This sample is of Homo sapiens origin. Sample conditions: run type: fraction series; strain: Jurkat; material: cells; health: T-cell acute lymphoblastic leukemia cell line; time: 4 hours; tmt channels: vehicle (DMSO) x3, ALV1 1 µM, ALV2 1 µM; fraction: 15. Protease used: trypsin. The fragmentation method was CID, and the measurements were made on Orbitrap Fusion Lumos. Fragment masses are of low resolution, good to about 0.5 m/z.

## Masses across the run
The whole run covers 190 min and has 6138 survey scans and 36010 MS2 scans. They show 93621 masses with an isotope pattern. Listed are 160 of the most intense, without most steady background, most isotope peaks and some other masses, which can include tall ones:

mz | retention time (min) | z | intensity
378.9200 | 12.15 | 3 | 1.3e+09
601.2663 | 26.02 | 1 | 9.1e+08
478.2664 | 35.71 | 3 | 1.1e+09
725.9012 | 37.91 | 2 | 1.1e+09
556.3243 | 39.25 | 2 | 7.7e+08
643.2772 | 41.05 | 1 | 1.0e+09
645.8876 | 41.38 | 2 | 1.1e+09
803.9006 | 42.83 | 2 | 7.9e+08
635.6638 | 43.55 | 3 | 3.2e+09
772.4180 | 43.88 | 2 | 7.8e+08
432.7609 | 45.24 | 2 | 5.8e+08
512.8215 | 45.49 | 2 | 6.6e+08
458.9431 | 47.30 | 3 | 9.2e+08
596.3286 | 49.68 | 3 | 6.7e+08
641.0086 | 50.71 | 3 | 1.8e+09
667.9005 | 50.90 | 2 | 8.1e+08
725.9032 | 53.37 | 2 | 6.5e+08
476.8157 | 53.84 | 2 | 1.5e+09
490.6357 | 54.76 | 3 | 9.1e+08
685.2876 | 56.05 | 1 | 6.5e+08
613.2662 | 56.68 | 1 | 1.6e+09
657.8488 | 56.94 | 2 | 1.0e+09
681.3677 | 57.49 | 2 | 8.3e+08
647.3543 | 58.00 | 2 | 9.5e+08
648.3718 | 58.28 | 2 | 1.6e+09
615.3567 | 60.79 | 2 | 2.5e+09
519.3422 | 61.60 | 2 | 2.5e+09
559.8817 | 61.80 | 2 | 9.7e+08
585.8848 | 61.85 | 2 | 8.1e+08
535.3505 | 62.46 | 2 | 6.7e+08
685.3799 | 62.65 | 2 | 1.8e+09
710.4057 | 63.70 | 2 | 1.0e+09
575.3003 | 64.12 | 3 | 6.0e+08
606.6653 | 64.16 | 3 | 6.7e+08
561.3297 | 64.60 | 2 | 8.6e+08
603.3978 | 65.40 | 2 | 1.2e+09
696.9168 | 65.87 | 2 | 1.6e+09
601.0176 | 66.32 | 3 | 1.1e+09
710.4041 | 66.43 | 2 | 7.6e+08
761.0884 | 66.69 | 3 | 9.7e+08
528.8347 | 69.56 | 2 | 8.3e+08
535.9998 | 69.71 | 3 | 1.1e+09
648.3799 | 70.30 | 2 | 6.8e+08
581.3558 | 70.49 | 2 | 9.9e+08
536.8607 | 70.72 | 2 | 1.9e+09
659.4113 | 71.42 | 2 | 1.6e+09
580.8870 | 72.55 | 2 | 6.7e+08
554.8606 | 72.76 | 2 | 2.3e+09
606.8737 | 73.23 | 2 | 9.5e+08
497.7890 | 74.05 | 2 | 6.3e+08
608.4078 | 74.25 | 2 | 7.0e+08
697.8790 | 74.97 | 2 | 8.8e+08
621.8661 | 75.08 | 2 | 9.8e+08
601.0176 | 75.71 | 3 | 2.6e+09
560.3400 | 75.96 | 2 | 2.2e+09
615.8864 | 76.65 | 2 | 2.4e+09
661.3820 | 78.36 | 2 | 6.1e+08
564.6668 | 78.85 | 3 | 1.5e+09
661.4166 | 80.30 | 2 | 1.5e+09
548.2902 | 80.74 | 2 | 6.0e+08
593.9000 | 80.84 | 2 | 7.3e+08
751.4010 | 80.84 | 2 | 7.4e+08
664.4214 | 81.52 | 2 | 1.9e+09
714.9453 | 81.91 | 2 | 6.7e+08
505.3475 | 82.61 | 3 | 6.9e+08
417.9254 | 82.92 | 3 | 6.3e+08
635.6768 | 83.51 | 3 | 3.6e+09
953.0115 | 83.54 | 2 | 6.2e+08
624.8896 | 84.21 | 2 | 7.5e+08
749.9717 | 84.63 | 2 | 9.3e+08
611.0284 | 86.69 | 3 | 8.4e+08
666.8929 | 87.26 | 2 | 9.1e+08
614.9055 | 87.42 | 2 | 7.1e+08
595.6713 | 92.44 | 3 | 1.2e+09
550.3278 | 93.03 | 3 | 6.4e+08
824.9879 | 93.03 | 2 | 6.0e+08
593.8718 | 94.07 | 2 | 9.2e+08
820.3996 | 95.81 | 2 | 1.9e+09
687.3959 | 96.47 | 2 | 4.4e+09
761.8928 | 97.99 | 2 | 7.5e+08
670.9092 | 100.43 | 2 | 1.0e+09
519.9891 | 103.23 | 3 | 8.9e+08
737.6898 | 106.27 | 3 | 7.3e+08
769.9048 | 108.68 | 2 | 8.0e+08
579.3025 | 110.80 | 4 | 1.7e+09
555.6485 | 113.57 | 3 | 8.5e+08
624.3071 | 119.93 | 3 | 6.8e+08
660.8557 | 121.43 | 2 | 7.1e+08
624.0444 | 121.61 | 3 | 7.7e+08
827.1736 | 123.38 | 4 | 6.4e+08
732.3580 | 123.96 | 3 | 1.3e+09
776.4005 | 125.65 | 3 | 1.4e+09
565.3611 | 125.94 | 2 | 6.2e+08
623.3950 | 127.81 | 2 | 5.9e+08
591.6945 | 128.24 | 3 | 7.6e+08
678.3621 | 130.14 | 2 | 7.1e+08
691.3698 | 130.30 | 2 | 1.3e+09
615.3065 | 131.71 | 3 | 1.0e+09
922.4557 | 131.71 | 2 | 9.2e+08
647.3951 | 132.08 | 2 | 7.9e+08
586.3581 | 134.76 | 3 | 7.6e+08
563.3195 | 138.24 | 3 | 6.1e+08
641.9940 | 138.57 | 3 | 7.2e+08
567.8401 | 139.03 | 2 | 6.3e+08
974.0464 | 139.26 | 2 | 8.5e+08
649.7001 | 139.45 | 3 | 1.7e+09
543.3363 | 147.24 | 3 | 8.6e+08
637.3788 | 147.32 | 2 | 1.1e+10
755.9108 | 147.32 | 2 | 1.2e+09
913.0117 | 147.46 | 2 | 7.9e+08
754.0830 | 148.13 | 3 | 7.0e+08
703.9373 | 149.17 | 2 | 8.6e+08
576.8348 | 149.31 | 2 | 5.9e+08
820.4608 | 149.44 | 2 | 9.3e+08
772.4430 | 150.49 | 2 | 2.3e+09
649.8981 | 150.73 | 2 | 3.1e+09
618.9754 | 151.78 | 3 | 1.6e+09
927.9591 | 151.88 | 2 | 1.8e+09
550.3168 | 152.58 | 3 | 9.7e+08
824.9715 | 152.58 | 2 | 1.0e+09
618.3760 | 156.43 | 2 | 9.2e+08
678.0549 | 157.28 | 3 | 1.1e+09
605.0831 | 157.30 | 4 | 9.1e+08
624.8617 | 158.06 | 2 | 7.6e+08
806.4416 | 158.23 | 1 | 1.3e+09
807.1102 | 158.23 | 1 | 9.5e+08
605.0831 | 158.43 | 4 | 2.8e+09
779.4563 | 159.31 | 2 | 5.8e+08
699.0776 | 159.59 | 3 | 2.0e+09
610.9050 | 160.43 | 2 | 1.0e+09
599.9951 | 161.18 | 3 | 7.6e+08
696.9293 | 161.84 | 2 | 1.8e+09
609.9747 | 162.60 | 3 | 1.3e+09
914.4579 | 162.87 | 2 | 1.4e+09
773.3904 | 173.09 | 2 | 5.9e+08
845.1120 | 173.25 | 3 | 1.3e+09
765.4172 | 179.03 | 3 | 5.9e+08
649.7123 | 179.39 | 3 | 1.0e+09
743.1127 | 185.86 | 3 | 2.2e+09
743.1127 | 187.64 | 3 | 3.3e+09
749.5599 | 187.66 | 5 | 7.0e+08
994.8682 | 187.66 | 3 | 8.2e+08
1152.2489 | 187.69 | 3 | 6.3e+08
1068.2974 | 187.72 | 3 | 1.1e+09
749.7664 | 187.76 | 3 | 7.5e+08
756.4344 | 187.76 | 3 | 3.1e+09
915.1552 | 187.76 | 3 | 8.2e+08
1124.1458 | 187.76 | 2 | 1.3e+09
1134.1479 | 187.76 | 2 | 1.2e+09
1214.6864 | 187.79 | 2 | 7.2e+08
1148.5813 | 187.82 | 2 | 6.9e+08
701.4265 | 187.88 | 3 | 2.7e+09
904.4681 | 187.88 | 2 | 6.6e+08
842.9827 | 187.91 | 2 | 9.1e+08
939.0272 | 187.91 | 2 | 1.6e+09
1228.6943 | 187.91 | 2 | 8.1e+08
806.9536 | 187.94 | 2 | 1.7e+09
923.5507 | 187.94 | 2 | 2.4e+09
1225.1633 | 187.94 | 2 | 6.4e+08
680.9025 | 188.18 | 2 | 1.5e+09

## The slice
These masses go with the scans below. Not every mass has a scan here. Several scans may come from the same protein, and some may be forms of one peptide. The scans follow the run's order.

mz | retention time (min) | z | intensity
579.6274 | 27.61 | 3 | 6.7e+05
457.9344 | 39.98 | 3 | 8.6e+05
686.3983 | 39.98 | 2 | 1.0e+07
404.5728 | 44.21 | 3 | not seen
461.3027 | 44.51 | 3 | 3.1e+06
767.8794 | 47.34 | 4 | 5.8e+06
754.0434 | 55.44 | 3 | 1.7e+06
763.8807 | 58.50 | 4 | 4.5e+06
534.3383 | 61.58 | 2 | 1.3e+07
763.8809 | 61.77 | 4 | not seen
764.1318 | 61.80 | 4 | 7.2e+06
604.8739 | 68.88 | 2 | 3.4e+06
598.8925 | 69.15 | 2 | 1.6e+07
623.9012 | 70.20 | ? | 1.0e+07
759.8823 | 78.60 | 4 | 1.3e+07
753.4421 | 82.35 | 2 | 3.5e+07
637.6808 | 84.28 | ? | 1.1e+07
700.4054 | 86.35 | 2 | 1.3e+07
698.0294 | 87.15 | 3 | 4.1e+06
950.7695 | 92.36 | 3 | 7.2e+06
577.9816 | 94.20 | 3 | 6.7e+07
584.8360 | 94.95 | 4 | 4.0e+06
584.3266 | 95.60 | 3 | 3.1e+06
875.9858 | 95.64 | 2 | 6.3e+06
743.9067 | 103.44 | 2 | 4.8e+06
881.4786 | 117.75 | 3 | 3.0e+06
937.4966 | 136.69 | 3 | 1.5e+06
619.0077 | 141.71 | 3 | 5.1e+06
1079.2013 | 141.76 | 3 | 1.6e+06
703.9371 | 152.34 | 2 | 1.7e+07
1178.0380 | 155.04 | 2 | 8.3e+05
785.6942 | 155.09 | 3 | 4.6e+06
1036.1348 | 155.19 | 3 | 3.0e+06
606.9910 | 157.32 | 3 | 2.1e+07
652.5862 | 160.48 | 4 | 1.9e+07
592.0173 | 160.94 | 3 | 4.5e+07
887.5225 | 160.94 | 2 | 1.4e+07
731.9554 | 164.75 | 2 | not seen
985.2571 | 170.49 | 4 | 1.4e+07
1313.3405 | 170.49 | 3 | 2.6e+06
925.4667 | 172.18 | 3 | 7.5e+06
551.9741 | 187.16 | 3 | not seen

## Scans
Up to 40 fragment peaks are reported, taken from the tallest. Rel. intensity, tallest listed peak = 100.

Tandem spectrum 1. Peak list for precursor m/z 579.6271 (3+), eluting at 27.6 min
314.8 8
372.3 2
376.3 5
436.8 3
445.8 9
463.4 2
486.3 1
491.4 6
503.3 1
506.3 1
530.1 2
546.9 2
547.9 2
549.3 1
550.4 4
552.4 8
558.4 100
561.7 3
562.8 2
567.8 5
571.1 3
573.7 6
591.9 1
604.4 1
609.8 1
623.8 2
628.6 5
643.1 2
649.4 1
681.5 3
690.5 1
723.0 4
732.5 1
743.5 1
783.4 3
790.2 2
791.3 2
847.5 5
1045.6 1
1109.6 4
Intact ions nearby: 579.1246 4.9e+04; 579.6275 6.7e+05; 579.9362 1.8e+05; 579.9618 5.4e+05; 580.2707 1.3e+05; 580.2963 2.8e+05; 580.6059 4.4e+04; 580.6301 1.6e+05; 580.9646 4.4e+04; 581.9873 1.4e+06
First choice: (tmt)-QM(ox)VQDFDHDK(tmt) (confidence 99%)
Assigned peaks: 314.8 = y3^2, 376.3 = y1, 436.8 = y5-18^2, 445.8 = y5^2, 491.4 = y2, 558.4 = y7-18^2, 573.7 = precursor-18^3, 604.4 = b3, 623.8 = b8^2, 628.6 = y3, 732.5 = b4, 847.5 = b5, 1109.6 = b7

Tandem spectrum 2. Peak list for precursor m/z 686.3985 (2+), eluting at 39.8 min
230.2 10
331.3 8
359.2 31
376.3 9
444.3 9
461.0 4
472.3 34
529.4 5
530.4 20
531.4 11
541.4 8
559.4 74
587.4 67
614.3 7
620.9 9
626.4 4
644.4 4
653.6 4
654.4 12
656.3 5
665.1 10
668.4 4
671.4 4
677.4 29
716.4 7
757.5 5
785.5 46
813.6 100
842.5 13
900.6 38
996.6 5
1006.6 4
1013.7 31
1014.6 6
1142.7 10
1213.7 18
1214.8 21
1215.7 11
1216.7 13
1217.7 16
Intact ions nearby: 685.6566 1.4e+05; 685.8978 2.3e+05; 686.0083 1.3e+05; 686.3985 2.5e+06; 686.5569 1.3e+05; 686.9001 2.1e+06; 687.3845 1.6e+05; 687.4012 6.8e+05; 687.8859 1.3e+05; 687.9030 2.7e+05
First choice: (tmt)-ELSPEGPGK(tmt) (confidence 99%)
Assigned peaks: 331.3 = a1, 359.2 = b1, 376.3 = y1, 444.3 = a2, 472.3 = b2, 530.4 = y3, 541.4 = b3-18, 559.4 = b3, 587.4 = y4, 656.3 = b4, 677.4 = precursor-18^2, 716.4 = y5, 757.5 = a5, 785.5 = b5, 813.6 = y6, 842.5 = b6, 900.6 = y7, 1013.7 = y8, 1014.6 = y8+i

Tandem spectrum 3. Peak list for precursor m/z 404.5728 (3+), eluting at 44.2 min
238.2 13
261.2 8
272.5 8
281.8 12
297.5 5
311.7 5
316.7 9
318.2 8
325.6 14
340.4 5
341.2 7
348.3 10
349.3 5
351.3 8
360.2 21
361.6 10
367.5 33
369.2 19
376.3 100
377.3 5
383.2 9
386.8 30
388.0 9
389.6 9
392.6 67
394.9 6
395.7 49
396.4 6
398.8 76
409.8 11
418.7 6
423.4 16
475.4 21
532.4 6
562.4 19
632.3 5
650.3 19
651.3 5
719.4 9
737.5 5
First choice: (tmt)-YGISGEK(tmt) (confidence 75%); else (tmt)-ETGYGVK(tmt) (confidence 10%); else anything else (confidence 15%)
More than one peptide fits the precursor and some of the fragments.
Assigned peaks (first sequence): 281.8 = y3^2, 325.6 = b4^2 or y4^2, 376.3 = y1, 377.3 = y1+i, 398.8 = precursor-18^3, 418.7 = b6^2, 562.4 = y3, 650.3 = b4, 651.3 = b4+i

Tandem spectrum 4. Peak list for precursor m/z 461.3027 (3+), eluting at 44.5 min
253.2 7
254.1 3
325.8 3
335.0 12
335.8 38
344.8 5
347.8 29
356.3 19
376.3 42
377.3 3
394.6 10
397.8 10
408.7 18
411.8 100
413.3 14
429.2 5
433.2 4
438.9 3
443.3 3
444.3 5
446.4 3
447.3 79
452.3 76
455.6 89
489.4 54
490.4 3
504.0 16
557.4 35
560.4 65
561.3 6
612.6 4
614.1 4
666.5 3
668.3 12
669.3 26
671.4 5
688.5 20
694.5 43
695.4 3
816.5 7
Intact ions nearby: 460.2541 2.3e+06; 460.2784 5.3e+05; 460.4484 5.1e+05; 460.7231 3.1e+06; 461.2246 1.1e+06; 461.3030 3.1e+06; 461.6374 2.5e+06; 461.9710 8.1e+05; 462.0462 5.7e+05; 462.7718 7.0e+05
First choice: (tmt)-TIIHQAIK(tmt) (confidence 99%)
Assigned peaks: 344.8 = y4^2, 347.8 = b4^2, 376.3 = y1, 377.3 = y1+i, 411.8 = b5^2, 413.3 = y5^2, 444.3 = b2, 447.3 = b6^2, 455.6 = precursor-18^3, 489.4 = y2, 490.4 = y2+i, 504.0 = b7^2, 557.4 = b3, 560.4 = y3, 561.3 = y3+i, 671.4 = y4-17, 688.5 = y4, 694.5 = b4, 695.4 = b4+i

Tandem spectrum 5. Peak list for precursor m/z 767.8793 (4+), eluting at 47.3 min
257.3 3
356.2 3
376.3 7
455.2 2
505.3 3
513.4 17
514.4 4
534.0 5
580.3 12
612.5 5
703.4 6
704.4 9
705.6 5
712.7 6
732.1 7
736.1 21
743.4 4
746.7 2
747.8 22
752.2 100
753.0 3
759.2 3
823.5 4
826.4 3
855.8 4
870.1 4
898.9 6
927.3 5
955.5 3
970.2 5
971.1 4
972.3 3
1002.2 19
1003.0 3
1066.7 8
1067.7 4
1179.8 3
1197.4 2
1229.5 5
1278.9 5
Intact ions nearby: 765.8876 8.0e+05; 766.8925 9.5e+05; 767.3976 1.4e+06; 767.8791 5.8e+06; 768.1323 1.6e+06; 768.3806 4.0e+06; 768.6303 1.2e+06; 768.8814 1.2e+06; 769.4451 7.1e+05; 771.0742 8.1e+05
First choice: (tmt)-C(cam)DM(ox)DSTNM(ox)DSNLK(tmt)PEEVVHK(tmt) (confidence 99%)
Assigned peaks: 257.3 = y2^2, 356.2 = y4^2, 376.3 = y1, 505.3 = b2, 513.4 = y2, 514.4 = y2+i, 534.0 = y7^2, 580.3 = y11^3, 612.5 = y3, 712.7 = y8^2, 955.5 = b6, 1002.2 = b13^2, 1066.7 = y7, 1067.7 = y7+i, 1179.8 = b16^2, 1278.9 = b18^2

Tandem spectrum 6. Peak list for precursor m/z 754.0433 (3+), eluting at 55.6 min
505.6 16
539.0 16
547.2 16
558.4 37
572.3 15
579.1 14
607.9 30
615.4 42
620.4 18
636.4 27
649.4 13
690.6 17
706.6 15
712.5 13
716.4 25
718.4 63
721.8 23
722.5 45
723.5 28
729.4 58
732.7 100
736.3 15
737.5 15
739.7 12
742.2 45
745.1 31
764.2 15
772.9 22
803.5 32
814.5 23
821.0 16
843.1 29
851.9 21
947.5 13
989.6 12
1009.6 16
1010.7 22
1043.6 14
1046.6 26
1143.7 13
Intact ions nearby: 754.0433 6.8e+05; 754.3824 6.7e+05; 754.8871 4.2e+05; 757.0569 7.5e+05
First choice: (tmt)-ASSSSGPSGPVAGWSTGPSGAAR (confidence 90%)
Assigned peaks: 558.4 = y6, 572.3 = b11^2, 607.9 = b12^2, 615.4 = y7, 636.4 = b13^2, 649.4 = b5, 716.4 = y8, 729.4 = y16^2 or b14^2, 772.9 = b15^2, 803.5 = y9 or b7, 814.5 = b16-18^2, 843.1 = b17-18^2, 851.9 = b17^2, 947.5 = b9, 989.6 = y10, 1043.6 = b22^2, 1046.6 = y11, 1143.7 = b11

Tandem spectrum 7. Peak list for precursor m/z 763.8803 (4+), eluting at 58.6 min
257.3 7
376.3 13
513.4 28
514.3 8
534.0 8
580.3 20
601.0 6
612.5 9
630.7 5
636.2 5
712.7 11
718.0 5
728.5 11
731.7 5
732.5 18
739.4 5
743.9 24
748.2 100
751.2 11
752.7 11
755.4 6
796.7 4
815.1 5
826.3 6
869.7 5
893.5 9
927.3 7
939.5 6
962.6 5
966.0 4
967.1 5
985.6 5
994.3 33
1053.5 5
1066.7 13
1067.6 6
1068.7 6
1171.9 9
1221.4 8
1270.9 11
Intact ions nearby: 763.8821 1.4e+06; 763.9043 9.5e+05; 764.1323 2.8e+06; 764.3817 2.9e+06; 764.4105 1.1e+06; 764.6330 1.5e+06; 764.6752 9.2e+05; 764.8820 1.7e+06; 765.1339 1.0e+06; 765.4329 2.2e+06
Compared with scan 5, this peptide measures about 16.00 Da lighter. The peaks in common include scan 5's y1, y2, y2^2, y3, y7, y7^2, y8^2 and y11^3. Moved by the same mass, divided by the ion's charge: that scan's b6 to 939.5, b13^2 to 994.3, b16^2 to 1171.9, b18^2 to 1270.9.
First choice: (tmt)-C(cam)DMDSTNM(ox)DSNLK(tmt)PEEVVHK(tmt) (confidence 98%)
Assigned peaks: 257.3 = y2^2, 376.3 = y1, 513.4 = y2, 514.3 = y2+i, 534.0 = y7^2, 580.3 = y11^3, 612.5 = y3, 636.2 = b3, 712.7 = y8^2, 739.4 = y15^3, 751.2 = b4, 826.3 = y10^2, 869.7 = y11^2, 893.5 = b19^3, 927.3 = y12^2, 939.5 = b6, 994.3 = b13^2, 1053.5 = b7, 1066.7 = y7, 1067.6 = y7+i, 1171.9 = b16^2, 1221.4 = b17^2, 1270.9 = b18^2

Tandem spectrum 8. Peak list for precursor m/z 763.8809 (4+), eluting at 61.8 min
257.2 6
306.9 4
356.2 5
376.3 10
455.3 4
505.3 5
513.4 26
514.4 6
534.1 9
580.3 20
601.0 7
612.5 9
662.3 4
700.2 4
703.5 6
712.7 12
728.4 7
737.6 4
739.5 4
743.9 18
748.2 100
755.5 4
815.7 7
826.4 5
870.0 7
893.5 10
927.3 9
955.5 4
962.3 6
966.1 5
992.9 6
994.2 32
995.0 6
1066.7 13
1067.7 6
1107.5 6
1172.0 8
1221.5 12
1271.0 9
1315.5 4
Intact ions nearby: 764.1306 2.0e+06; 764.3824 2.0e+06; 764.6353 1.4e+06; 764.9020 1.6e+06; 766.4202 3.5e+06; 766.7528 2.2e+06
The same precursor as scan 7, but 3 min later. A modification may sit on another residue here, which would move the fragments between the two sites. Shared peaks include that scan's y2, y2^2, y3, y7, y7^2, y8^2, y11^3 and y12^2.
First choice: (tmt)-C(cam)DM(ox)DSTNMDSNLK(tmt)PEEVVHK(tmt) (confidence 85%); else (tmt)-C(cam)DMDSTNM(ox)DSNLK(tmt)PEEVVHK(tmt) (confidence 15%)
Localization is not certain.
Assigned peaks (first sequence): 257.2 = y2^2, 306.9 = y3^2, 356.2 = y4^2, 376.3 = y1, 505.3 = b2, 513.4 = y2, 514.4 = y2+i, 534.1 = y7^2, 580.3 = y11^3, 612.5 = y3, 662.3 = y13^3, 700.2 = y14^3, 712.7 = y8^2, 893.5 = b19^3, 927.3 = y12^2, 955.5 = b6, 992.9 = y13^2, 994.2 = b13^2, 1066.7 = y7, 1067.7 = y7+i, 1221.5 = b17^2, 1271.0 = b18^2, 1315.5 = b9

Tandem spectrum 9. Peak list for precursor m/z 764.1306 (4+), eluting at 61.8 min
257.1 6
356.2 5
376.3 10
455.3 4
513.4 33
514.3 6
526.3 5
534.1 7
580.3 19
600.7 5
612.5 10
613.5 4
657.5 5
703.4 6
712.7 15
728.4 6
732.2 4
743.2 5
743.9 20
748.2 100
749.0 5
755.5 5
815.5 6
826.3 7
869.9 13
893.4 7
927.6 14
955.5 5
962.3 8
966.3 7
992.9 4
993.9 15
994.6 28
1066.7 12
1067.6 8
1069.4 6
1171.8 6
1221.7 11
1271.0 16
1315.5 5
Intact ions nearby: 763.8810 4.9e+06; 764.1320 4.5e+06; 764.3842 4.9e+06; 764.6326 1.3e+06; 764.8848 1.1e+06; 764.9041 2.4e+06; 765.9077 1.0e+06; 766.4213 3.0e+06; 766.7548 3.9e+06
First choice: (tmt)-C(cam)DM(ox)DSTNMDSNLK(tmt)PEEVVHK(tmt) selected as M+1 (confidence 75%); else (tmt)-C(cam)DM(ox)DSTNMDSN(deam)LK(tmt)PEEVVHK(tmt) (confidence 20%)
The 1 Da shift has two readings: isotope or deamidation.
Assigned peaks (first sequence): 257.1 = y2^2, 356.2 = y4^2, 376.3 = y1, 513.4 = y2, 514.3 = y2+i, 534.1 = y7^2, 580.3 = y11^3, 612.5 = y3, 613.5 = y3+i, 712.7 = y8^2, 815.5 = b12^2, 869.9 = y11^2, 955.5 = b6, 992.9 = y13^2, 993.9 = b13^2, 1066.7 = y7, 1067.6 = y7+i, 1069.4 = b7, 1171.8 = b16^2, 1271.0 = b18^2, 1315.5 = b9

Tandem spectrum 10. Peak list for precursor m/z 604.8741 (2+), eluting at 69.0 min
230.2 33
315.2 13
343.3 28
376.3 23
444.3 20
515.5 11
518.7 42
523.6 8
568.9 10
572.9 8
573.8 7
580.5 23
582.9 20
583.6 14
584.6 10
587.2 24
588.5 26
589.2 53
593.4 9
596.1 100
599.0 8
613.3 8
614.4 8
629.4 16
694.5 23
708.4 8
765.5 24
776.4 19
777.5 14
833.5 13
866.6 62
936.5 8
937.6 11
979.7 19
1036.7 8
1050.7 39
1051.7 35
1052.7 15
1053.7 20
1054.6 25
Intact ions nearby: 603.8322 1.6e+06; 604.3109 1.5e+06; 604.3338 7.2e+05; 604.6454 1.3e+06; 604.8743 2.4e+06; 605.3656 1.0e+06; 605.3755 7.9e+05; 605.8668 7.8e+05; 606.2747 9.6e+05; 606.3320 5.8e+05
First choice: (tmt)-LTANGFK(tmt) (confidence 99%)
Assigned peaks: 315.2 = a1, 343.3 = b1, 376.3 = y1, 444.3 = b2, 515.5 = b3, 580.5 = y3, 596.1 = precursor-18^2, 629.4 = b4, 694.5 = y4, 765.5 = y5, 833.5 = b6, 866.6 = y6

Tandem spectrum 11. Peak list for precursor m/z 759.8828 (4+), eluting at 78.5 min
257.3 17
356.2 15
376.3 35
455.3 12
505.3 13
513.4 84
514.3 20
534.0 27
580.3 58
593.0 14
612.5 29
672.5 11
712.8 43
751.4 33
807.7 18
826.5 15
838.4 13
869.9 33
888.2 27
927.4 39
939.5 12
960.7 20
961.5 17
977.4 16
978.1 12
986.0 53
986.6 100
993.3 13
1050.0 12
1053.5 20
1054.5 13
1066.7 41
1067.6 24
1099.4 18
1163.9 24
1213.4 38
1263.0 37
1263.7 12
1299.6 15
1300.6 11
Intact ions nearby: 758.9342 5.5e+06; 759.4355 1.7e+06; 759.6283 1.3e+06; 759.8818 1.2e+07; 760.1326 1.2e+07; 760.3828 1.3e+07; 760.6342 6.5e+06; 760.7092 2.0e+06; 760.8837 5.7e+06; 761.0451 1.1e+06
Compared with scan 7, this peptide measures about 15.99 Da lighter. The peaks in common include scan 7's y3, y7, y7^2, y8^2, y10^2, y11^2, y11^3 and y12^2. Moved by the same mass, divided by the ion's charge: scan 7's b13^2 to 986.0, b16^2 to 1163.9, b17^2 to 1213.4, b18^2 to 1263.0.
First choice: (tmt)-C(cam)DMDSTNMDSNLK(tmt)PEEVVHK(tmt) (confidence 99%)
Assigned peaks: 257.3 = y2^2, 356.2 = y4^2, 376.3 = y1, 505.3 = b2, 513.4 = y2, 514.3 = y2+i, 534.0 = y7^2, 580.3 = y11^3, 593.0 = b8^2, 612.5 = y3, 712.8 = y8^2, 751.4 = b4, 807.7 = b12^2, 826.5 = y10^2, 838.4 = b5, 869.9 = y11^2, 927.4 = y12^2, 939.5 = b6, 986.0 = b13^2, 1050.0 = y14^2, 1053.5 = b7, 1054.5 = b7+i, 1066.7 = y7, 1067.6 = y7+i, 1099.4 = b15^2, 1163.9 = b16^2, 1213.4 = b17^2, 1263.0 = b18^2, 1299.6 = b9, 1300.6 = b9+i

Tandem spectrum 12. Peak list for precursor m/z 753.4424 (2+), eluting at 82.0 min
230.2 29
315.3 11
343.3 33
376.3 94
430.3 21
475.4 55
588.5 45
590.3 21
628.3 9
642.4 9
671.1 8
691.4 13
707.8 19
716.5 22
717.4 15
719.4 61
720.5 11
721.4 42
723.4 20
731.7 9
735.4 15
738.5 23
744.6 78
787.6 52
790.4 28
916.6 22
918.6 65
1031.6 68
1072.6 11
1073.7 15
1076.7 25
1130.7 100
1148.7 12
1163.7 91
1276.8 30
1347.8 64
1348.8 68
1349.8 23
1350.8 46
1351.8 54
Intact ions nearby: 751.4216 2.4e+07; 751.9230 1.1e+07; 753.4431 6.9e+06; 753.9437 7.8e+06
First choice: (tmt)-LSC(cam)EAQLVK(tmt) (confidence 99%)
Assigned peaks: 315.3 = a1, 343.3 = b1, 376.3 = y1, 430.3 = b2, 475.4 = y2, 588.5 = y3, 590.3 = b3, 691.4 = a4, 716.5 = y4, 719.4 = b4, 720.5 = b4+i, 744.6 = precursor-18^2, 787.6 = y5, 790.4 = b5, 916.6 = y6, 918.6 = b6, 1031.6 = b7, 1076.7 = y7, 1130.7 = b8, 1163.7 = y8

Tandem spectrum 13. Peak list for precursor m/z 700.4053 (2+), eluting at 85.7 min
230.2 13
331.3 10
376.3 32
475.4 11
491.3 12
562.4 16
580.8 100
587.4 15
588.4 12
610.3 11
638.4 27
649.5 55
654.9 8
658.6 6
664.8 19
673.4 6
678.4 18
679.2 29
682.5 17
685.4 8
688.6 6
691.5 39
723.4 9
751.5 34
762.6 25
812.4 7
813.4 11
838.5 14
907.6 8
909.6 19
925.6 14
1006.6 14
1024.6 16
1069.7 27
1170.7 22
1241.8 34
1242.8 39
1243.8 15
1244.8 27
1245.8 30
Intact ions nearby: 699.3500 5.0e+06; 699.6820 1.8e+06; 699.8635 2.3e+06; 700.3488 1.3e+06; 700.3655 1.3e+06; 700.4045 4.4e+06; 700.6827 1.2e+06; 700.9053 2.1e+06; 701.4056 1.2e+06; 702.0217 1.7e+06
First choice: (tmt)-TC(cam)FISSVK(tmt) (confidence 99%)
Assigned peaks: 331.3 = b1, 376.3 = y1, 475.4 = y2, 491.3 = b2, 562.4 = y3, 610.3 = a3, 638.4 = b3, 649.5 = y4, 691.5 = precursor-18^2, 723.4 = a4, 751.5 = b4, 762.6 = y5, 838.5 = b5, 907.6 = b6-18, 909.6 = y6, 925.6 = b6, 1006.6 = b7-18, 1024.6 = b7, 1069.7 = y7

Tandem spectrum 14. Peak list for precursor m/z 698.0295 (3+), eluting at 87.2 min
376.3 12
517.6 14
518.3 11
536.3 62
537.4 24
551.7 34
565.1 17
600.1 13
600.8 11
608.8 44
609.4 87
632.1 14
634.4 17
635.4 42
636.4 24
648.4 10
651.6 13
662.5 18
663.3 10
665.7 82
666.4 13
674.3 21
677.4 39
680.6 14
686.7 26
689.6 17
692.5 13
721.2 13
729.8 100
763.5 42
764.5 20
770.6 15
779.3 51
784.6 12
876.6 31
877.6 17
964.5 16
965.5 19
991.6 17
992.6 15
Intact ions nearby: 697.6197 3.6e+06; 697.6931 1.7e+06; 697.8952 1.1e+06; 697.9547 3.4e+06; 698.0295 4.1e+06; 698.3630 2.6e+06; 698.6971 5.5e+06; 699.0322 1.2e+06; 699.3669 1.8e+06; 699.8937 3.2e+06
First choice: (tmt)-MFVNNEHDLQVC(cam)K(tmt) (confidence 99%)
Assigned peaks: 376.3 = y1, 518.3 = y2-18, 536.3 = y2, 537.4 = y2+i, 551.7 = b7^2, 565.1 = y7^2, 608.8 = b8^2, 635.4 = y3, 665.7 = b9^2, 686.7 = y9^2, 729.8 = b10^2, 763.5 = y4, 764.5 = y4+i, 779.3 = b11^2, 876.6 = y5, 877.6 = y5+i, 964.5 = b6, 991.6 = y6

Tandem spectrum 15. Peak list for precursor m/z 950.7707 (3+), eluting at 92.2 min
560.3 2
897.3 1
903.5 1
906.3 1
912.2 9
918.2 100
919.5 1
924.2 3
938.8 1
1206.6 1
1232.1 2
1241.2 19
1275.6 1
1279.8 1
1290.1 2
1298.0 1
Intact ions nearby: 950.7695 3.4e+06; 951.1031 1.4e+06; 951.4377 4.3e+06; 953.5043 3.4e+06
First choice: (tmt)-ASATC(cam)SSATAAASSGLEEWTSRS(ph)PR (confidence 25%); else (tmt)-ASATC(cam)S(ph)SATAAASSGLEEWTSRSPR (confidence 20%); else (tmt)-ASATC(cam)SS(ph)ATAAASSGLEEWTSRSPR (confidence 20%); else anything else (confidence 35%)
Localization is not certain.
Assigned peaks (first sequence): 918.2 = precursor-98^3, 1241.2 = b23-98^2

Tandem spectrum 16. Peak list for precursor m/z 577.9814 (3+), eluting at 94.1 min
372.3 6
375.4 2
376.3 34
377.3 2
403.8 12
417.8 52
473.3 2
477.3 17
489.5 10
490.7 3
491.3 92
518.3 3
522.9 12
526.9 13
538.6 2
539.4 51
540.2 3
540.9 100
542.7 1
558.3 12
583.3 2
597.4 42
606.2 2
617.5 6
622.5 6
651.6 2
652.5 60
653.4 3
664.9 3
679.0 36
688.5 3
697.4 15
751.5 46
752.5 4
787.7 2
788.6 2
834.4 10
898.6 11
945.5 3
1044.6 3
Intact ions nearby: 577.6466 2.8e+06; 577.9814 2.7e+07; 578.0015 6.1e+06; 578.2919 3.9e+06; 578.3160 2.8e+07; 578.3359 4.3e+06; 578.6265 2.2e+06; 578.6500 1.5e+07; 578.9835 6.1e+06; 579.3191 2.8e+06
First choice: (tmt)-GSYC(cam)HFVLYK(tmt) (confidence 99%)
Assigned peaks: 376.3 = y1, 377.3 = y1+i, 417.8 = b5^2, 491.3 = b6^2, 518.3 = y6^2, 539.4 = y2, 540.9 = b7^2, 597.4 = b8^2, 652.5 = y3, 653.4 = y3+i, 679.0 = b9^2, 697.4 = b4, 751.5 = y4, 752.5 = y4+i, 834.4 = b5, 898.6 = y5

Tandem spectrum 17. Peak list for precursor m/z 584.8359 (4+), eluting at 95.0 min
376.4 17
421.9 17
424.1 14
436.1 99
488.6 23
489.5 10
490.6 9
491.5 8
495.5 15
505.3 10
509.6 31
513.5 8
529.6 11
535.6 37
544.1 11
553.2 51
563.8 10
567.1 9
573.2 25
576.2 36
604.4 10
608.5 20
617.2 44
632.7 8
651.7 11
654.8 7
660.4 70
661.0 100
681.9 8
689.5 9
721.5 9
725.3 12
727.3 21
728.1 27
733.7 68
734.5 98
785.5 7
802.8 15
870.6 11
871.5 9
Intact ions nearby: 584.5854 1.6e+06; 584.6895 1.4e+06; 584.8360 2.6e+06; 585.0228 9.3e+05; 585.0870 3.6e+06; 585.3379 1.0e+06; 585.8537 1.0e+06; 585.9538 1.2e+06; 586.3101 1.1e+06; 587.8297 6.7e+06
First choice: (tmt)-FQVEHFSQEELK(tmt)K(tmt) (confidence 99%)
Assigned peaks: 376.4 = y1, 424.1 = y3^2, 436.1 = b5^2, 505.3 = b2, 509.6 = b6^2, 535.6 = y9^3, 553.2 = b7^2 or y5^2, 604.4 = b3, 617.2 = y6^2 or b8^2, 660.4 = y7^2, 733.7 = y2, 802.8 = y9^2 or b11^2, 870.6 = b5

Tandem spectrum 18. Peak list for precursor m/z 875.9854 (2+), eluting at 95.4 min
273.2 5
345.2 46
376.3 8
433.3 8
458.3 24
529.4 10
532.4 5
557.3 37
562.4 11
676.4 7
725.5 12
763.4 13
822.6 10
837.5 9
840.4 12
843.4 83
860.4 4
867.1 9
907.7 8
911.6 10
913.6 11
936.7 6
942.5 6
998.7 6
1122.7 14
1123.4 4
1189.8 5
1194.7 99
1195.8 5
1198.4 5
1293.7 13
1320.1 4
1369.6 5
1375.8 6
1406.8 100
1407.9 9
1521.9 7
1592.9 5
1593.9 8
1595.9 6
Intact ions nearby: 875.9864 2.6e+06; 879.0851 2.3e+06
First choice: (tmt)-N(deam)LVPGESVYGEK(tmt) (confidence 98%)
Assigned peaks: 345.2 = b1, 376.3 = y1, 458.3 = b2, 529.4 = a3, 557.3 = b3, 562.4 = y3, 725.5 = y4, 822.6 = b6-18, 840.4 = b6, 867.1 = precursor-18^2, 911.6 = y6, 998.7 = a8, 1189.8 = b9, 1194.7 = y9, 1195.8 = y9+i, 1293.7 = y10, 1375.8 = b11, 1406.8 = y11, 1407.9 = y11+i

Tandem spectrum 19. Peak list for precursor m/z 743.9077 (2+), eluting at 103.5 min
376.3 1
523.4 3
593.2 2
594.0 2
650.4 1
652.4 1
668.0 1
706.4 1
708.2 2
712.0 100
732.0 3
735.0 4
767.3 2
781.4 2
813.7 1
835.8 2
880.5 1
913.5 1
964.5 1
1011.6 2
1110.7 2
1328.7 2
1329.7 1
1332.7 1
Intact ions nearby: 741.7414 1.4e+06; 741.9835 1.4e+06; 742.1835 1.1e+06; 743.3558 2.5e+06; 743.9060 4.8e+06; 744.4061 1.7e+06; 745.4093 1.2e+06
First choice: (tmt)-M(ox)VMVEEFK(tmt) (confidence 90%)
Assigned peaks: 376.3 = y1, 523.4 = y2, 652.4 = y3, 706.4 = b4, 735.0 = precursor-18^2, 964.5 = b6

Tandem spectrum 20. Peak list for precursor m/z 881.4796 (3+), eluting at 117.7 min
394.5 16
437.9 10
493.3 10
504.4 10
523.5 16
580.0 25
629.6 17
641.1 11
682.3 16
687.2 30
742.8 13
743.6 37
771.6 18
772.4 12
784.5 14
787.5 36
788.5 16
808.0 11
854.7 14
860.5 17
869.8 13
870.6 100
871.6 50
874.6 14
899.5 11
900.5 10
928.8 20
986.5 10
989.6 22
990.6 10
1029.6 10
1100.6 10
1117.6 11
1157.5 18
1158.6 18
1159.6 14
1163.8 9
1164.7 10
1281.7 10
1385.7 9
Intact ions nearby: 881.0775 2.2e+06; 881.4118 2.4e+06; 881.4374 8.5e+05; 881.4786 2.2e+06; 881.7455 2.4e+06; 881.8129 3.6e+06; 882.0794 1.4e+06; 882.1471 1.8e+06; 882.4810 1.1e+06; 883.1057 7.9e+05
First choice: (tmt)-TLLNAQPPVGAAYQDSPGEQK(tmt) (confidence 99%)
Assigned peaks: 394.5 = y5^2, 437.9 = y6^2, 504.4 = y2, 641.1 = y9^2, 682.3 = b12^2, 787.5 = y5, 788.5 = y5+i, 870.6 = b6, 871.6 = b6+i, 874.6 = y6, 928.8 = b16^2, 986.5 = y17^2, 989.6 = y7, 990.6 = y7+i, 1117.6 = y8, 1163.8 = b9

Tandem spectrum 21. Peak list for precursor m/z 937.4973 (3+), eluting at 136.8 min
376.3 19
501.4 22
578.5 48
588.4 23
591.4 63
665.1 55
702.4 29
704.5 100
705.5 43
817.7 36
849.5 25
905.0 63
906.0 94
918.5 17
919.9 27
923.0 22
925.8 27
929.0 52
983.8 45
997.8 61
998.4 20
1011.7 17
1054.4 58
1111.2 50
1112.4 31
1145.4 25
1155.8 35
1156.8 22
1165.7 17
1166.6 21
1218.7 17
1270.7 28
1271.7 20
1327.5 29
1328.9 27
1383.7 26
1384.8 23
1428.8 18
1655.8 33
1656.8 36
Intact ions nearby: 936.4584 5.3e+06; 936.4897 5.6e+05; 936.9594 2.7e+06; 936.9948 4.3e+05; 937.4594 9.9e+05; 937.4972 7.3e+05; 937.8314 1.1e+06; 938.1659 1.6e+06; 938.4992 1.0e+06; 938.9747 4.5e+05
First choice: (tmt)-TAADNFSTQYVLDGSGHILSQK(tmt) (confidence 99%)
Assigned peaks: 376.3 = y1, 578.5 = y9^2, 588.4 = b4, 591.4 = y3, 665.1 = b10^2, 702.4 = b5, 704.5 = y4, 705.5 = y4+i, 817.7 = y5, 849.5 = b6, 918.5 = b7-18, 929.0 = b16^2, 997.8 = b17^2, 1011.7 = y7, 1054.4 = b18^2, 1145.4 = b20-18^2, 1155.8 = y9, 1156.8 = y9+i, 1165.7 = b9, 1270.7 = y10, 1271.7 = y10+i, 1383.7 = y11, 1384.8 = y11+i, 1655.8 = b13, 1656.8 = b13+i

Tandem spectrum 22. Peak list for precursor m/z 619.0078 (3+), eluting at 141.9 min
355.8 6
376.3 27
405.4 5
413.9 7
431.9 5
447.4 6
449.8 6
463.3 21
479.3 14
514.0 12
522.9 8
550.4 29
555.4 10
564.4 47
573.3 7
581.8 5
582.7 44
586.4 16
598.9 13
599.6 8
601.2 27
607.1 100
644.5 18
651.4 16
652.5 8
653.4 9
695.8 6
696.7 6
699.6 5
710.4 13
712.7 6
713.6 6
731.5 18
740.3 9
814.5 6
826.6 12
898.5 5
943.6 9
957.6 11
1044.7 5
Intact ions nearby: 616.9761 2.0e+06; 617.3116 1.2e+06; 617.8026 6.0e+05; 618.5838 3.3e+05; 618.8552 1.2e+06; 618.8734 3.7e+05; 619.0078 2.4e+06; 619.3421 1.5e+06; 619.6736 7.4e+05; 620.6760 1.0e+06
First choice: (tmt)-QLLEIMSTC(cam)SSK(tmt) (confidence 99%)
Assigned peaks: 355.8 = y4^2, 376.3 = y1, 449.8 = y6^2, 463.3 = y2, 479.3 = b6^2, 514.0 = b7-18^2, 522.9 = b7^2, 550.4 = y3, 564.4 = b8-18^2, 573.3 = b8^2, 644.5 = b9-18^2, 653.4 = b9^2, 710.4 = y4, 731.5 = b11-18^2, 826.6 = b5, 898.5 = y6, 957.6 = b6, 1044.7 = b7

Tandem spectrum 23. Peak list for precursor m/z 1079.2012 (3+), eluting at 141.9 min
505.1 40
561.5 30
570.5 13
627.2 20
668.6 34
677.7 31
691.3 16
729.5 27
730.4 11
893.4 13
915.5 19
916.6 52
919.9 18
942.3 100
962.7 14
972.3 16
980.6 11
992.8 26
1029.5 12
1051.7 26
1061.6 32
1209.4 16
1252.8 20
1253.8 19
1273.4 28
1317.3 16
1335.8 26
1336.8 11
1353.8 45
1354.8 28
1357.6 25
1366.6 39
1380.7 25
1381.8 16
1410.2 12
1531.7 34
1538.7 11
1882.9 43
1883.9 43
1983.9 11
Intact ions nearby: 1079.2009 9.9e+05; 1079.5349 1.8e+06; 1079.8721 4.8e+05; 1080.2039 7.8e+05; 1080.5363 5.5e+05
First choice: (tmt)-QHFSPLSLLTPC(cam)SSASNDSSAQSVSSGVR (confidence 90%)
Assigned peaks: 570.5 = b8^2, 627.2 = b9^2, 677.7 = b10^2, 729.5 = b4, 730.4 = b4+i, 893.4 = y18^2, 942.3 = y19^2, 972.3 = b16^2, 992.8 = y20^2, 1029.5 = b17^2, 1209.4 = b21^2, 1252.8 = b9, 1253.8 = b9+i, 1273.4 = b22^2, 1335.8 = b10-18, 1353.8 = b10, 1354.8 = b10+i, 1366.6 = b24^2, 1380.7 = y14, 1381.8 = y14+i, 1531.7 = b28^2, 1538.7 = y16, 1882.9 = y19, 1883.9 = y19+i, 1983.9 = y20

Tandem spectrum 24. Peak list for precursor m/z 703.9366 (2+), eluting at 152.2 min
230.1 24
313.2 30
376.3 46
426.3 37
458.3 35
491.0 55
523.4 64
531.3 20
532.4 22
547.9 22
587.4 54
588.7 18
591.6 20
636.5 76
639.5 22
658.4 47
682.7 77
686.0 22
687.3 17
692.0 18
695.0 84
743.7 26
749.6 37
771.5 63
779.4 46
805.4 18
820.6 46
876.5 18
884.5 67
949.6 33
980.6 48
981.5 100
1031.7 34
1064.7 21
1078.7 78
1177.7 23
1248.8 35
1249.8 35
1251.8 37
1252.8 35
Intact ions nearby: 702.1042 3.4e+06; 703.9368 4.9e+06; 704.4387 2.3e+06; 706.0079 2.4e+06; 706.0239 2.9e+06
First choice: (tmt)-VEEALLFK(tmt) (confidence 99%)
Assigned peaks: 376.3 = y1, 458.3 = b2, 523.4 = y2, 587.4 = b3, 636.5 = y3, 658.4 = b4, 695.0 = precursor-18^2, 749.6 = y4, 771.5 = b5, 820.6 = y5, 884.5 = b6, 949.6 = y6, 1031.7 = b7, 1078.7 = y7

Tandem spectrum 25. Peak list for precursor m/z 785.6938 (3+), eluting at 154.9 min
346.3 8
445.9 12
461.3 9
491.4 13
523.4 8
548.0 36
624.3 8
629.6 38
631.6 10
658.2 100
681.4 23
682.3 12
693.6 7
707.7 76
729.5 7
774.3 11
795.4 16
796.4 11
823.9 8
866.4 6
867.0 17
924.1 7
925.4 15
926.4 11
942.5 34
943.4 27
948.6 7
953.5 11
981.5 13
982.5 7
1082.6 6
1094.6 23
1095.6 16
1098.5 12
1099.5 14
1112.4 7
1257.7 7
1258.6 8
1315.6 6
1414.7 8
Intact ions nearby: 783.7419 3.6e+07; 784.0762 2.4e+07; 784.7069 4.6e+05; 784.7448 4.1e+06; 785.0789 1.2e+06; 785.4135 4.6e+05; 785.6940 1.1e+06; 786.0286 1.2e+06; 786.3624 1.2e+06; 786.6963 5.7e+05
First choice: (tmt)-SENNC(cam)FLYGVFNGYDGNR (confidence 99%)
Assigned peaks: 346.3 = y3, 461.3 = y4, 491.4 = b6^2, 548.0 = b7^2, 624.3 = y5, 629.6 = b8^2, 631.6 = y11^2, 658.2 = b9^2, 681.4 = y6, 682.3 = y6+i, 707.7 = b10^2, 795.4 = y7, 866.4 = b13^2, 925.4 = y8-17, 926.4 = y8-17+i, 942.5 = y8, 953.5 = a6, 981.5 = b6, 982.5 = b6+i, 1094.6 = b7, 1095.6 = b7+i, 1098.5 = y10, 1257.7 = b8

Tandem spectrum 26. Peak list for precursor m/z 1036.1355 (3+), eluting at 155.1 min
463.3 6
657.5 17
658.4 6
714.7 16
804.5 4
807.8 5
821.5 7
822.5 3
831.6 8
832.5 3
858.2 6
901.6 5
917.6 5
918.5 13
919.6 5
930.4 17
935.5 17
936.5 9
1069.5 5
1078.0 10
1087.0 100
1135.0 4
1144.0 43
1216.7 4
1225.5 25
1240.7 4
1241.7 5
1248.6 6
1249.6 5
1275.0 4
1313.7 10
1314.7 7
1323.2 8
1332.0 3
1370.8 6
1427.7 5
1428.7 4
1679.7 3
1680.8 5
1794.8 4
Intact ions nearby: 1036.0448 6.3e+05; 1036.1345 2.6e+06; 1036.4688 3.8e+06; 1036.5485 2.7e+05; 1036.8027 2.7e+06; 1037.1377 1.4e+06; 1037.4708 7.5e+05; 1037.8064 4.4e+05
First choice: TSQQNVYNPSEGSTWNPFDDDNFSK(tmt) (confidence 99%)
Assigned peaks: 463.3 = y2, 657.5 = y9^2, 714.7 = y10^2, 804.5 = b7-17, 831.6 = b15-18^2, 858.2 = y12^2, 901.6 = y13^2, 917.6 = b8-18, 918.5 = b8-17, 919.6 = b8-17+i, 930.4 = y14^2, 935.5 = b8, 1069.5 = y7, 1087.0 = y17^2, 1144.0 = y18^2, 1225.5 = y19^2, 1248.6 = b11, 1249.6 = b11+i, 1313.7 = y9, 1314.7 = y9+i, 1427.7 = y10, 1428.7 = y10+i, 1679.7 = b15

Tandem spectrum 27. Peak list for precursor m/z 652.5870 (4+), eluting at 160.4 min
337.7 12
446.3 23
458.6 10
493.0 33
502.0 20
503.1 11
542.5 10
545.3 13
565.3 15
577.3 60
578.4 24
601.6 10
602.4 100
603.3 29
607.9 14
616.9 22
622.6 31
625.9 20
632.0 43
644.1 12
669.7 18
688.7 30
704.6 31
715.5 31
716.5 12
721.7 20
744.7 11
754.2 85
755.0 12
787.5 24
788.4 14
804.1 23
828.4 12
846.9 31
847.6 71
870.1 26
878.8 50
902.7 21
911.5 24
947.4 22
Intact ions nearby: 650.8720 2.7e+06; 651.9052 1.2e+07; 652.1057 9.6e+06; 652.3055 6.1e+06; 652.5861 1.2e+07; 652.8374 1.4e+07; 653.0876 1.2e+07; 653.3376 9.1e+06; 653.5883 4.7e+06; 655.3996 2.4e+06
First choice: (tmt)-MSEPLQSVVDHMATHLGVSPSR (confidence 99%)
Assigned peaks: 446.3 = y4, 545.3 = y5, 565.3 = y16^3, 577.3 = b3, 602.4 = y6, 603.3 = y6+i, 607.9 = y17^3, 632.0 = b15^3, 669.7 = b16^3, 688.7 = b17^3, 704.6 = y13^2, 715.5 = y7, 716.5 = y7+i, 721.7 = b18^3, 754.2 = y14^2, 787.5 = b5, 788.4 = b5+i, 846.9 = y16^2, 878.8 = b14^2

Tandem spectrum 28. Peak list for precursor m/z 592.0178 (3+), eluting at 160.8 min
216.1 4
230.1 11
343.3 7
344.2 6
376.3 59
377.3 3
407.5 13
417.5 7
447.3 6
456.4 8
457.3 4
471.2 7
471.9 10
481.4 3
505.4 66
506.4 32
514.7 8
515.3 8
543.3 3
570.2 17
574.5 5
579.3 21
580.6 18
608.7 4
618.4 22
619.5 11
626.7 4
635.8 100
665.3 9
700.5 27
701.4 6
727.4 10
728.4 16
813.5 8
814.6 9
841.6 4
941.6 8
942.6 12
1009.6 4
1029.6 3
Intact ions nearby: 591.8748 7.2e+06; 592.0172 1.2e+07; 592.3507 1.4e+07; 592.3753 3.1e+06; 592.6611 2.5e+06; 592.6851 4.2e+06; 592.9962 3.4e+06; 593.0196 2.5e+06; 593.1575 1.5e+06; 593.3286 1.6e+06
First choice: (tmt)-LDELLQSQIEK(tmt) (confidence 99%)
Assigned peaks: 343.3 = b1, 376.3 = y1, 377.3 = y1+i, 407.5 = b5^2, 417.5 = y5^2, 471.2 = b6^2, 481.4 = y6^2, 505.4 = y2, 579.3 = b8^2, 618.4 = y3, 619.5 = y3+i, 635.8 = b9^2, 700.5 = b4, 701.4 = b4+i, 728.4 = y4-18, 813.5 = b5, 941.6 = b6

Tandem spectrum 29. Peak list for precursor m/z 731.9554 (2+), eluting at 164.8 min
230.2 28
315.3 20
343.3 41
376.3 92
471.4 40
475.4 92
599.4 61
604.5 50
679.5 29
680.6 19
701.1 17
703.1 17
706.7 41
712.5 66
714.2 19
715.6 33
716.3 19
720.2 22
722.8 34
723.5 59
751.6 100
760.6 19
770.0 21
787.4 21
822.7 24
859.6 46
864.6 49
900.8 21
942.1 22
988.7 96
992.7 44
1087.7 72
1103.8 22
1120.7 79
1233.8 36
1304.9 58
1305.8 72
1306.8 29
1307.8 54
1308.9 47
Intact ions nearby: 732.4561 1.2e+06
First choice: (tmt)-LQQLFEVK(tmt) (confidence 99%)
Assigned peaks: 315.3 = a1, 343.3 = b1, 376.3 = y1 or y4^2, 471.4 = b2, 475.4 = y2, 599.4 = b3, 604.5 = y3, 712.5 = b4, 722.8 = precursor-18^2, 751.6 = y4, 859.6 = b5, 864.6 = y5, 988.7 = b6, 992.7 = y6, 1087.7 = b7, 1103.8 = y7-17, 1120.7 = y7

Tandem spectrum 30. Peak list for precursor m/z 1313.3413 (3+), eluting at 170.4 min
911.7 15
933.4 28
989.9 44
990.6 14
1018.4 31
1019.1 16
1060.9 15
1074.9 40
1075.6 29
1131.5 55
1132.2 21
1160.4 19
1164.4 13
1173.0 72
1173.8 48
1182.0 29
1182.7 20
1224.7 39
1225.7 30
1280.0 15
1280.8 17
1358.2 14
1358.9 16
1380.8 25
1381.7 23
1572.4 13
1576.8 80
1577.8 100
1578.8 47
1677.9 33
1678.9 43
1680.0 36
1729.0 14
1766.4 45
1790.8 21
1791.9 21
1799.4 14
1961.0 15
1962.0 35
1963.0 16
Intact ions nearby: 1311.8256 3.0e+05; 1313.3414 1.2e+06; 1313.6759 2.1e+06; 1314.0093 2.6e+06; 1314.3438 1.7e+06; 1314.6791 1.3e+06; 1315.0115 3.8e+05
First choice: (tmt)-IQLQQQQQQSC(cam)QHLGLLTPVGVGEQLSEGDYAR (confidence 90%)
Assigned peaks: 933.4 = b13^2, 989.9 = b14^2, 1018.4 = b15^2, 1074.9 = b16^2, 1131.5 = b17^2, 1182.0 = b18^2, 1224.7 = y11, 1225.7 = y11+i, 1280.0 = b20^2, 1358.2 = b22^2 or y25^2, 1380.8 = y13, 1381.7 = y13+i, 1576.8 = y15, 1677.9 = y16 or y30^2, 1790.8 = y17, 1791.9 = y17+i, 1961.0 = y19

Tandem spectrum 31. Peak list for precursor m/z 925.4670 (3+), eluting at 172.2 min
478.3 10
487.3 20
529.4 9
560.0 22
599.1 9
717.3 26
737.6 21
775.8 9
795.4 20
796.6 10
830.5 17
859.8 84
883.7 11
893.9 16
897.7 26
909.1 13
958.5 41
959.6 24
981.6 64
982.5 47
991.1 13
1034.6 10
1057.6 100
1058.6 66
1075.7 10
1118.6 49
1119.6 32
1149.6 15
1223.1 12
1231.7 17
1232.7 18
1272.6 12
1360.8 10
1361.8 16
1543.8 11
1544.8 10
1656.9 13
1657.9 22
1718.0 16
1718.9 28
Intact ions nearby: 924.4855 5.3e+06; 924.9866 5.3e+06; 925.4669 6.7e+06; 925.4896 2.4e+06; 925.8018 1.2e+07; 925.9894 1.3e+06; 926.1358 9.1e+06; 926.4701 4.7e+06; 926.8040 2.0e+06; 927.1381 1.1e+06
First choice: (tmt)-EDENLQVPFLELHGESTEFVGR (confidence 99%)
Assigned peaks: 478.3 = y4, 529.4 = b7^2, 560.0 = y10^2, 717.3 = b4, 737.6 = y13^2, 795.4 = y7, 796.6 = y7+i, 830.5 = b5, 859.8 = y15^2, 897.7 = b13^2, 909.1 = y16^2, 958.5 = b6, 959.6 = b6+i, 981.6 = y9, 982.5 = y9+i, 1057.6 = b7, 1058.6 = b7+i, 1075.7 = b17-18^2, 1118.6 = y10, 1119.6 = y10+i, 1223.1 = b19^2, 1231.7 = y11, 1272.6 = b20^2, 1360.8 = y12, 1543.8 = b11, 1544.8 = b11+i, 1656.9 = b12, 1718.0 = y15

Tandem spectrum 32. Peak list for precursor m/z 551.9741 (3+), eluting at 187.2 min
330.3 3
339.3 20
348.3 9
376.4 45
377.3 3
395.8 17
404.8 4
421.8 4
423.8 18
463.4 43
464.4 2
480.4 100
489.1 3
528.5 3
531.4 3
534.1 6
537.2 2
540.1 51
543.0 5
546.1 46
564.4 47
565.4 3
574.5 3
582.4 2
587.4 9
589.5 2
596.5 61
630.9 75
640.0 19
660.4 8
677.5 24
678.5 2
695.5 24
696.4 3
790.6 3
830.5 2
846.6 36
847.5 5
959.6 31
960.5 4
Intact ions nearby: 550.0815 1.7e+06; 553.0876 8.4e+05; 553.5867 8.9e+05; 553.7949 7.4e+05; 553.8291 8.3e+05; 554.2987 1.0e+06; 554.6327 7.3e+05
First choice: (tmt)-FPDAWLMTSK(tmt) (confidence 99%)
Assigned peaks: 348.3 = y4^2, 376.4 = y1, 395.8 = y5-18^2, 404.8 = y5^2, 423.8 = b5^2, 463.4 = y2, 464.4 = y2+i, 480.4 = b6^2, 564.4 = y3, 565.4 = y3+i, 587.4 = b8-18^2, 589.5 = b3, 596.5 = b8^2, 660.4 = b4, 677.5 = y4-18, 695.5 = y4, 696.4 = y4+i, 846.6 = b5, 847.5 = b5+i, 959.6 = b6, 960.5 = b6+i

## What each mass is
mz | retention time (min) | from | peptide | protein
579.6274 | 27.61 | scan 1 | (tmt)-QM(ox)VQDFDHDK(tmt) | CEP152
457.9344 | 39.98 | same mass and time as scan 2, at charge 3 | (tmt)-ELSPEGPGK(tmt) | SCRIB
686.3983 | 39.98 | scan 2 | (tmt)-ELSPEGPGK(tmt) | SCRIB
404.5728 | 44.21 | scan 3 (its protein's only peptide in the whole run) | (tmt)-YGISGEK(tmt) (uncertain) | CLCC1, if the peptide is right (rests on one peptide)
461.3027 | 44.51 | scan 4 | (tmt)-TIIHQAIK(tmt) | PUS7
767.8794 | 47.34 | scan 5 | (tmt)-C(cam)DM(ox)DSTNM(ox)DSNLK(tmt)PEEVVHK(tmt) | BOD1L1
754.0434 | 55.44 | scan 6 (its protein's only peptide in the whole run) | (tmt)-ASSSSGPSGPVAGWSTGPSGAAR | TMEM70 (rests on one peptide)
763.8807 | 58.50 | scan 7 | (tmt)-C(cam)DMDSTNM(ox)DSNLK(tmt)PEEVVHK(tmt) | BOD1L1
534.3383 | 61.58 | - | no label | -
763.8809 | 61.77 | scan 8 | (tmt)-C(cam)DM(ox)DSTNMDSNLK(tmt)PEEVVHK(tmt) (site uncertain) | BOD1L1
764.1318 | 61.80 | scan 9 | (tmt)-C(cam)DM(ox)DSTNMDSNLK(tmt)PEEVVHK(tmt) selected as M+1 (uncertain) | BOD1L1
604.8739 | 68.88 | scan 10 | (tmt)-LTANGFK(tmt) | PMS1
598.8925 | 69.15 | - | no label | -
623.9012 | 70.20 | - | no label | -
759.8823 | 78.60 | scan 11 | (tmt)-C(cam)DMDSTNMDSNLK(tmt)PEEVVHK(tmt) | BOD1L1
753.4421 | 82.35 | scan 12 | (tmt)-LSC(cam)EAQLVK(tmt) | CDK5RAP2
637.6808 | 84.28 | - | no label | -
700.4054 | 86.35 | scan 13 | (tmt)-TC(cam)FISSVK(tmt) | PMS1
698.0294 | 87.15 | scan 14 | (tmt)-MFVNNEHDLQVC(cam)K(tmt) | AAK1
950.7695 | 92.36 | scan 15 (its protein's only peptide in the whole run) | (tmt)-ASATC(cam)SSATAAASSGLEEWTSRS(ph)PR (only a guess) | OTUD5, if the peptide is right (rests on one peptide)
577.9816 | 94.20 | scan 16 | (tmt)-GSYC(cam)HFVLYK(tmt) | PUS7
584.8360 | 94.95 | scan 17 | (tmt)-FQVEHFSQEELK(tmt)K(tmt) | CDK5RAP2
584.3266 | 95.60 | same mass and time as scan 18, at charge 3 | (tmt)-N(deam)LVPGESVYGEK(tmt) | FBL
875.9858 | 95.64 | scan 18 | (tmt)-N(deam)LVPGESVYGEK(tmt) | FBL
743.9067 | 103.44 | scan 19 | (tmt)-M(ox)VMVEEFK(tmt) | PAPOLA
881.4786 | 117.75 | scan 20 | (tmt)-TLLNAQPPVGAAYQDSPGEQK(tmt) | CDK5RAP2
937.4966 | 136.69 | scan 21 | (tmt)-TAADNFSTQYVLDGSGHILSQK(tmt) | PMS1
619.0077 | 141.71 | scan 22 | (tmt)-QLLEIMSTC(cam)SSK(tmt) | CEP152
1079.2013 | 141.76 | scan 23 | (tmt)-QHFSPLSLLTPC(cam)SSASNDSSAQSVSSGVR | ANKRD17
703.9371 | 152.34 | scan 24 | (tmt)-VEEALLFK(tmt) | PMS1
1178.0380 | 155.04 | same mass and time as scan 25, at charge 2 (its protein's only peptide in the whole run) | (tmt)-SENNC(cam)FLYGVFNGYDGNR | TAB1 (rests on one peptide)
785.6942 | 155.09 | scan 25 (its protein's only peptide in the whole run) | (tmt)-SENNC(cam)FLYGVFNGYDGNR | TAB1 (rests on one peptide)
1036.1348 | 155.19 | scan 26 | TSQQNVYNPSEGSTWNPFDDDNFSK(tmt) | AAK1
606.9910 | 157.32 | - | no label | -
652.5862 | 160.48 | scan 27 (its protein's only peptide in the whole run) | (tmt)-MSEPLQSVVDHMATHLGVSPSR | NFATC2IP (rests on one peptide)
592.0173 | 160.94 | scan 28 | (tmt)-LDELLQSQIEK(tmt) | PMS1
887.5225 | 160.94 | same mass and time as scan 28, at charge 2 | (tmt)-LDELLQSQIEK(tmt) | PMS1
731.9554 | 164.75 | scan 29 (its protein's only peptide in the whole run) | (tmt)-LQQLFEVK(tmt) | RNASEH2B (rests on one peptide)
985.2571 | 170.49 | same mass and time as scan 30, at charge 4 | (tmt)-IQLQQQQQQSC(cam)QHLGLLTPVGVGEQLSEGDYAR | ANKRD17
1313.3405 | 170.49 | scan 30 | (tmt)-IQLQQQQQQSC(cam)QHLGLLTPVGVGEQLSEGDYAR | ANKRD17
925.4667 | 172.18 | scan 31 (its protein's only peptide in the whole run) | (tmt)-EDENLQVPFLELHGESTEFVGR | MTMR3 (rests on one peptide)
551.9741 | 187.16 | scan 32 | (tmt)-FPDAWLMTSK(tmt) | PMS1

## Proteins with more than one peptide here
- Scans 1 and 22: 2 peptides of Centrosomal protein of 152 kDa (CEP152, O94986). These scans cover residues 658-667 and 1069-1080 of its 1710 residues.
- Scans 4 and 16: 2 peptides of Pseudouridylate synthase 7 homolog (PUS7, Q96PZ0). These scans cover residues 205-212 and 255-264 of its 661 residues.
- Scans 10, 13, 21, 24, 28 and 32: 6 peptides of PMS1 protein homolog 1 (PMS1, P54277). These scans cover residues 112-133, 456-463, 678-688, 732-741, 752-759 and 813-819 of its 932 residues.
- Scans 12, 17 and 20: 3 peptides of CDK5 regulatory subunit-associated protein 2 (CDK5RAP2, Q96SN8). These scans cover residues 643-655, 851-859 and 1005-1025 of its 1893 residues.
- Scans 14 and 26: 2 peptides of AP2-associated protein kinase 1 (AAK1, Q2M2I8). These scans cover residues 76-88 and 681-705 of its 961 residues.
- Scans 23 and 30: 2 peptides of Ankyrin repeat domain-containing protein 17 (ANKRD17, O75179). These scans cover residues 896-928 and 2370-2398 of its 2603 residues.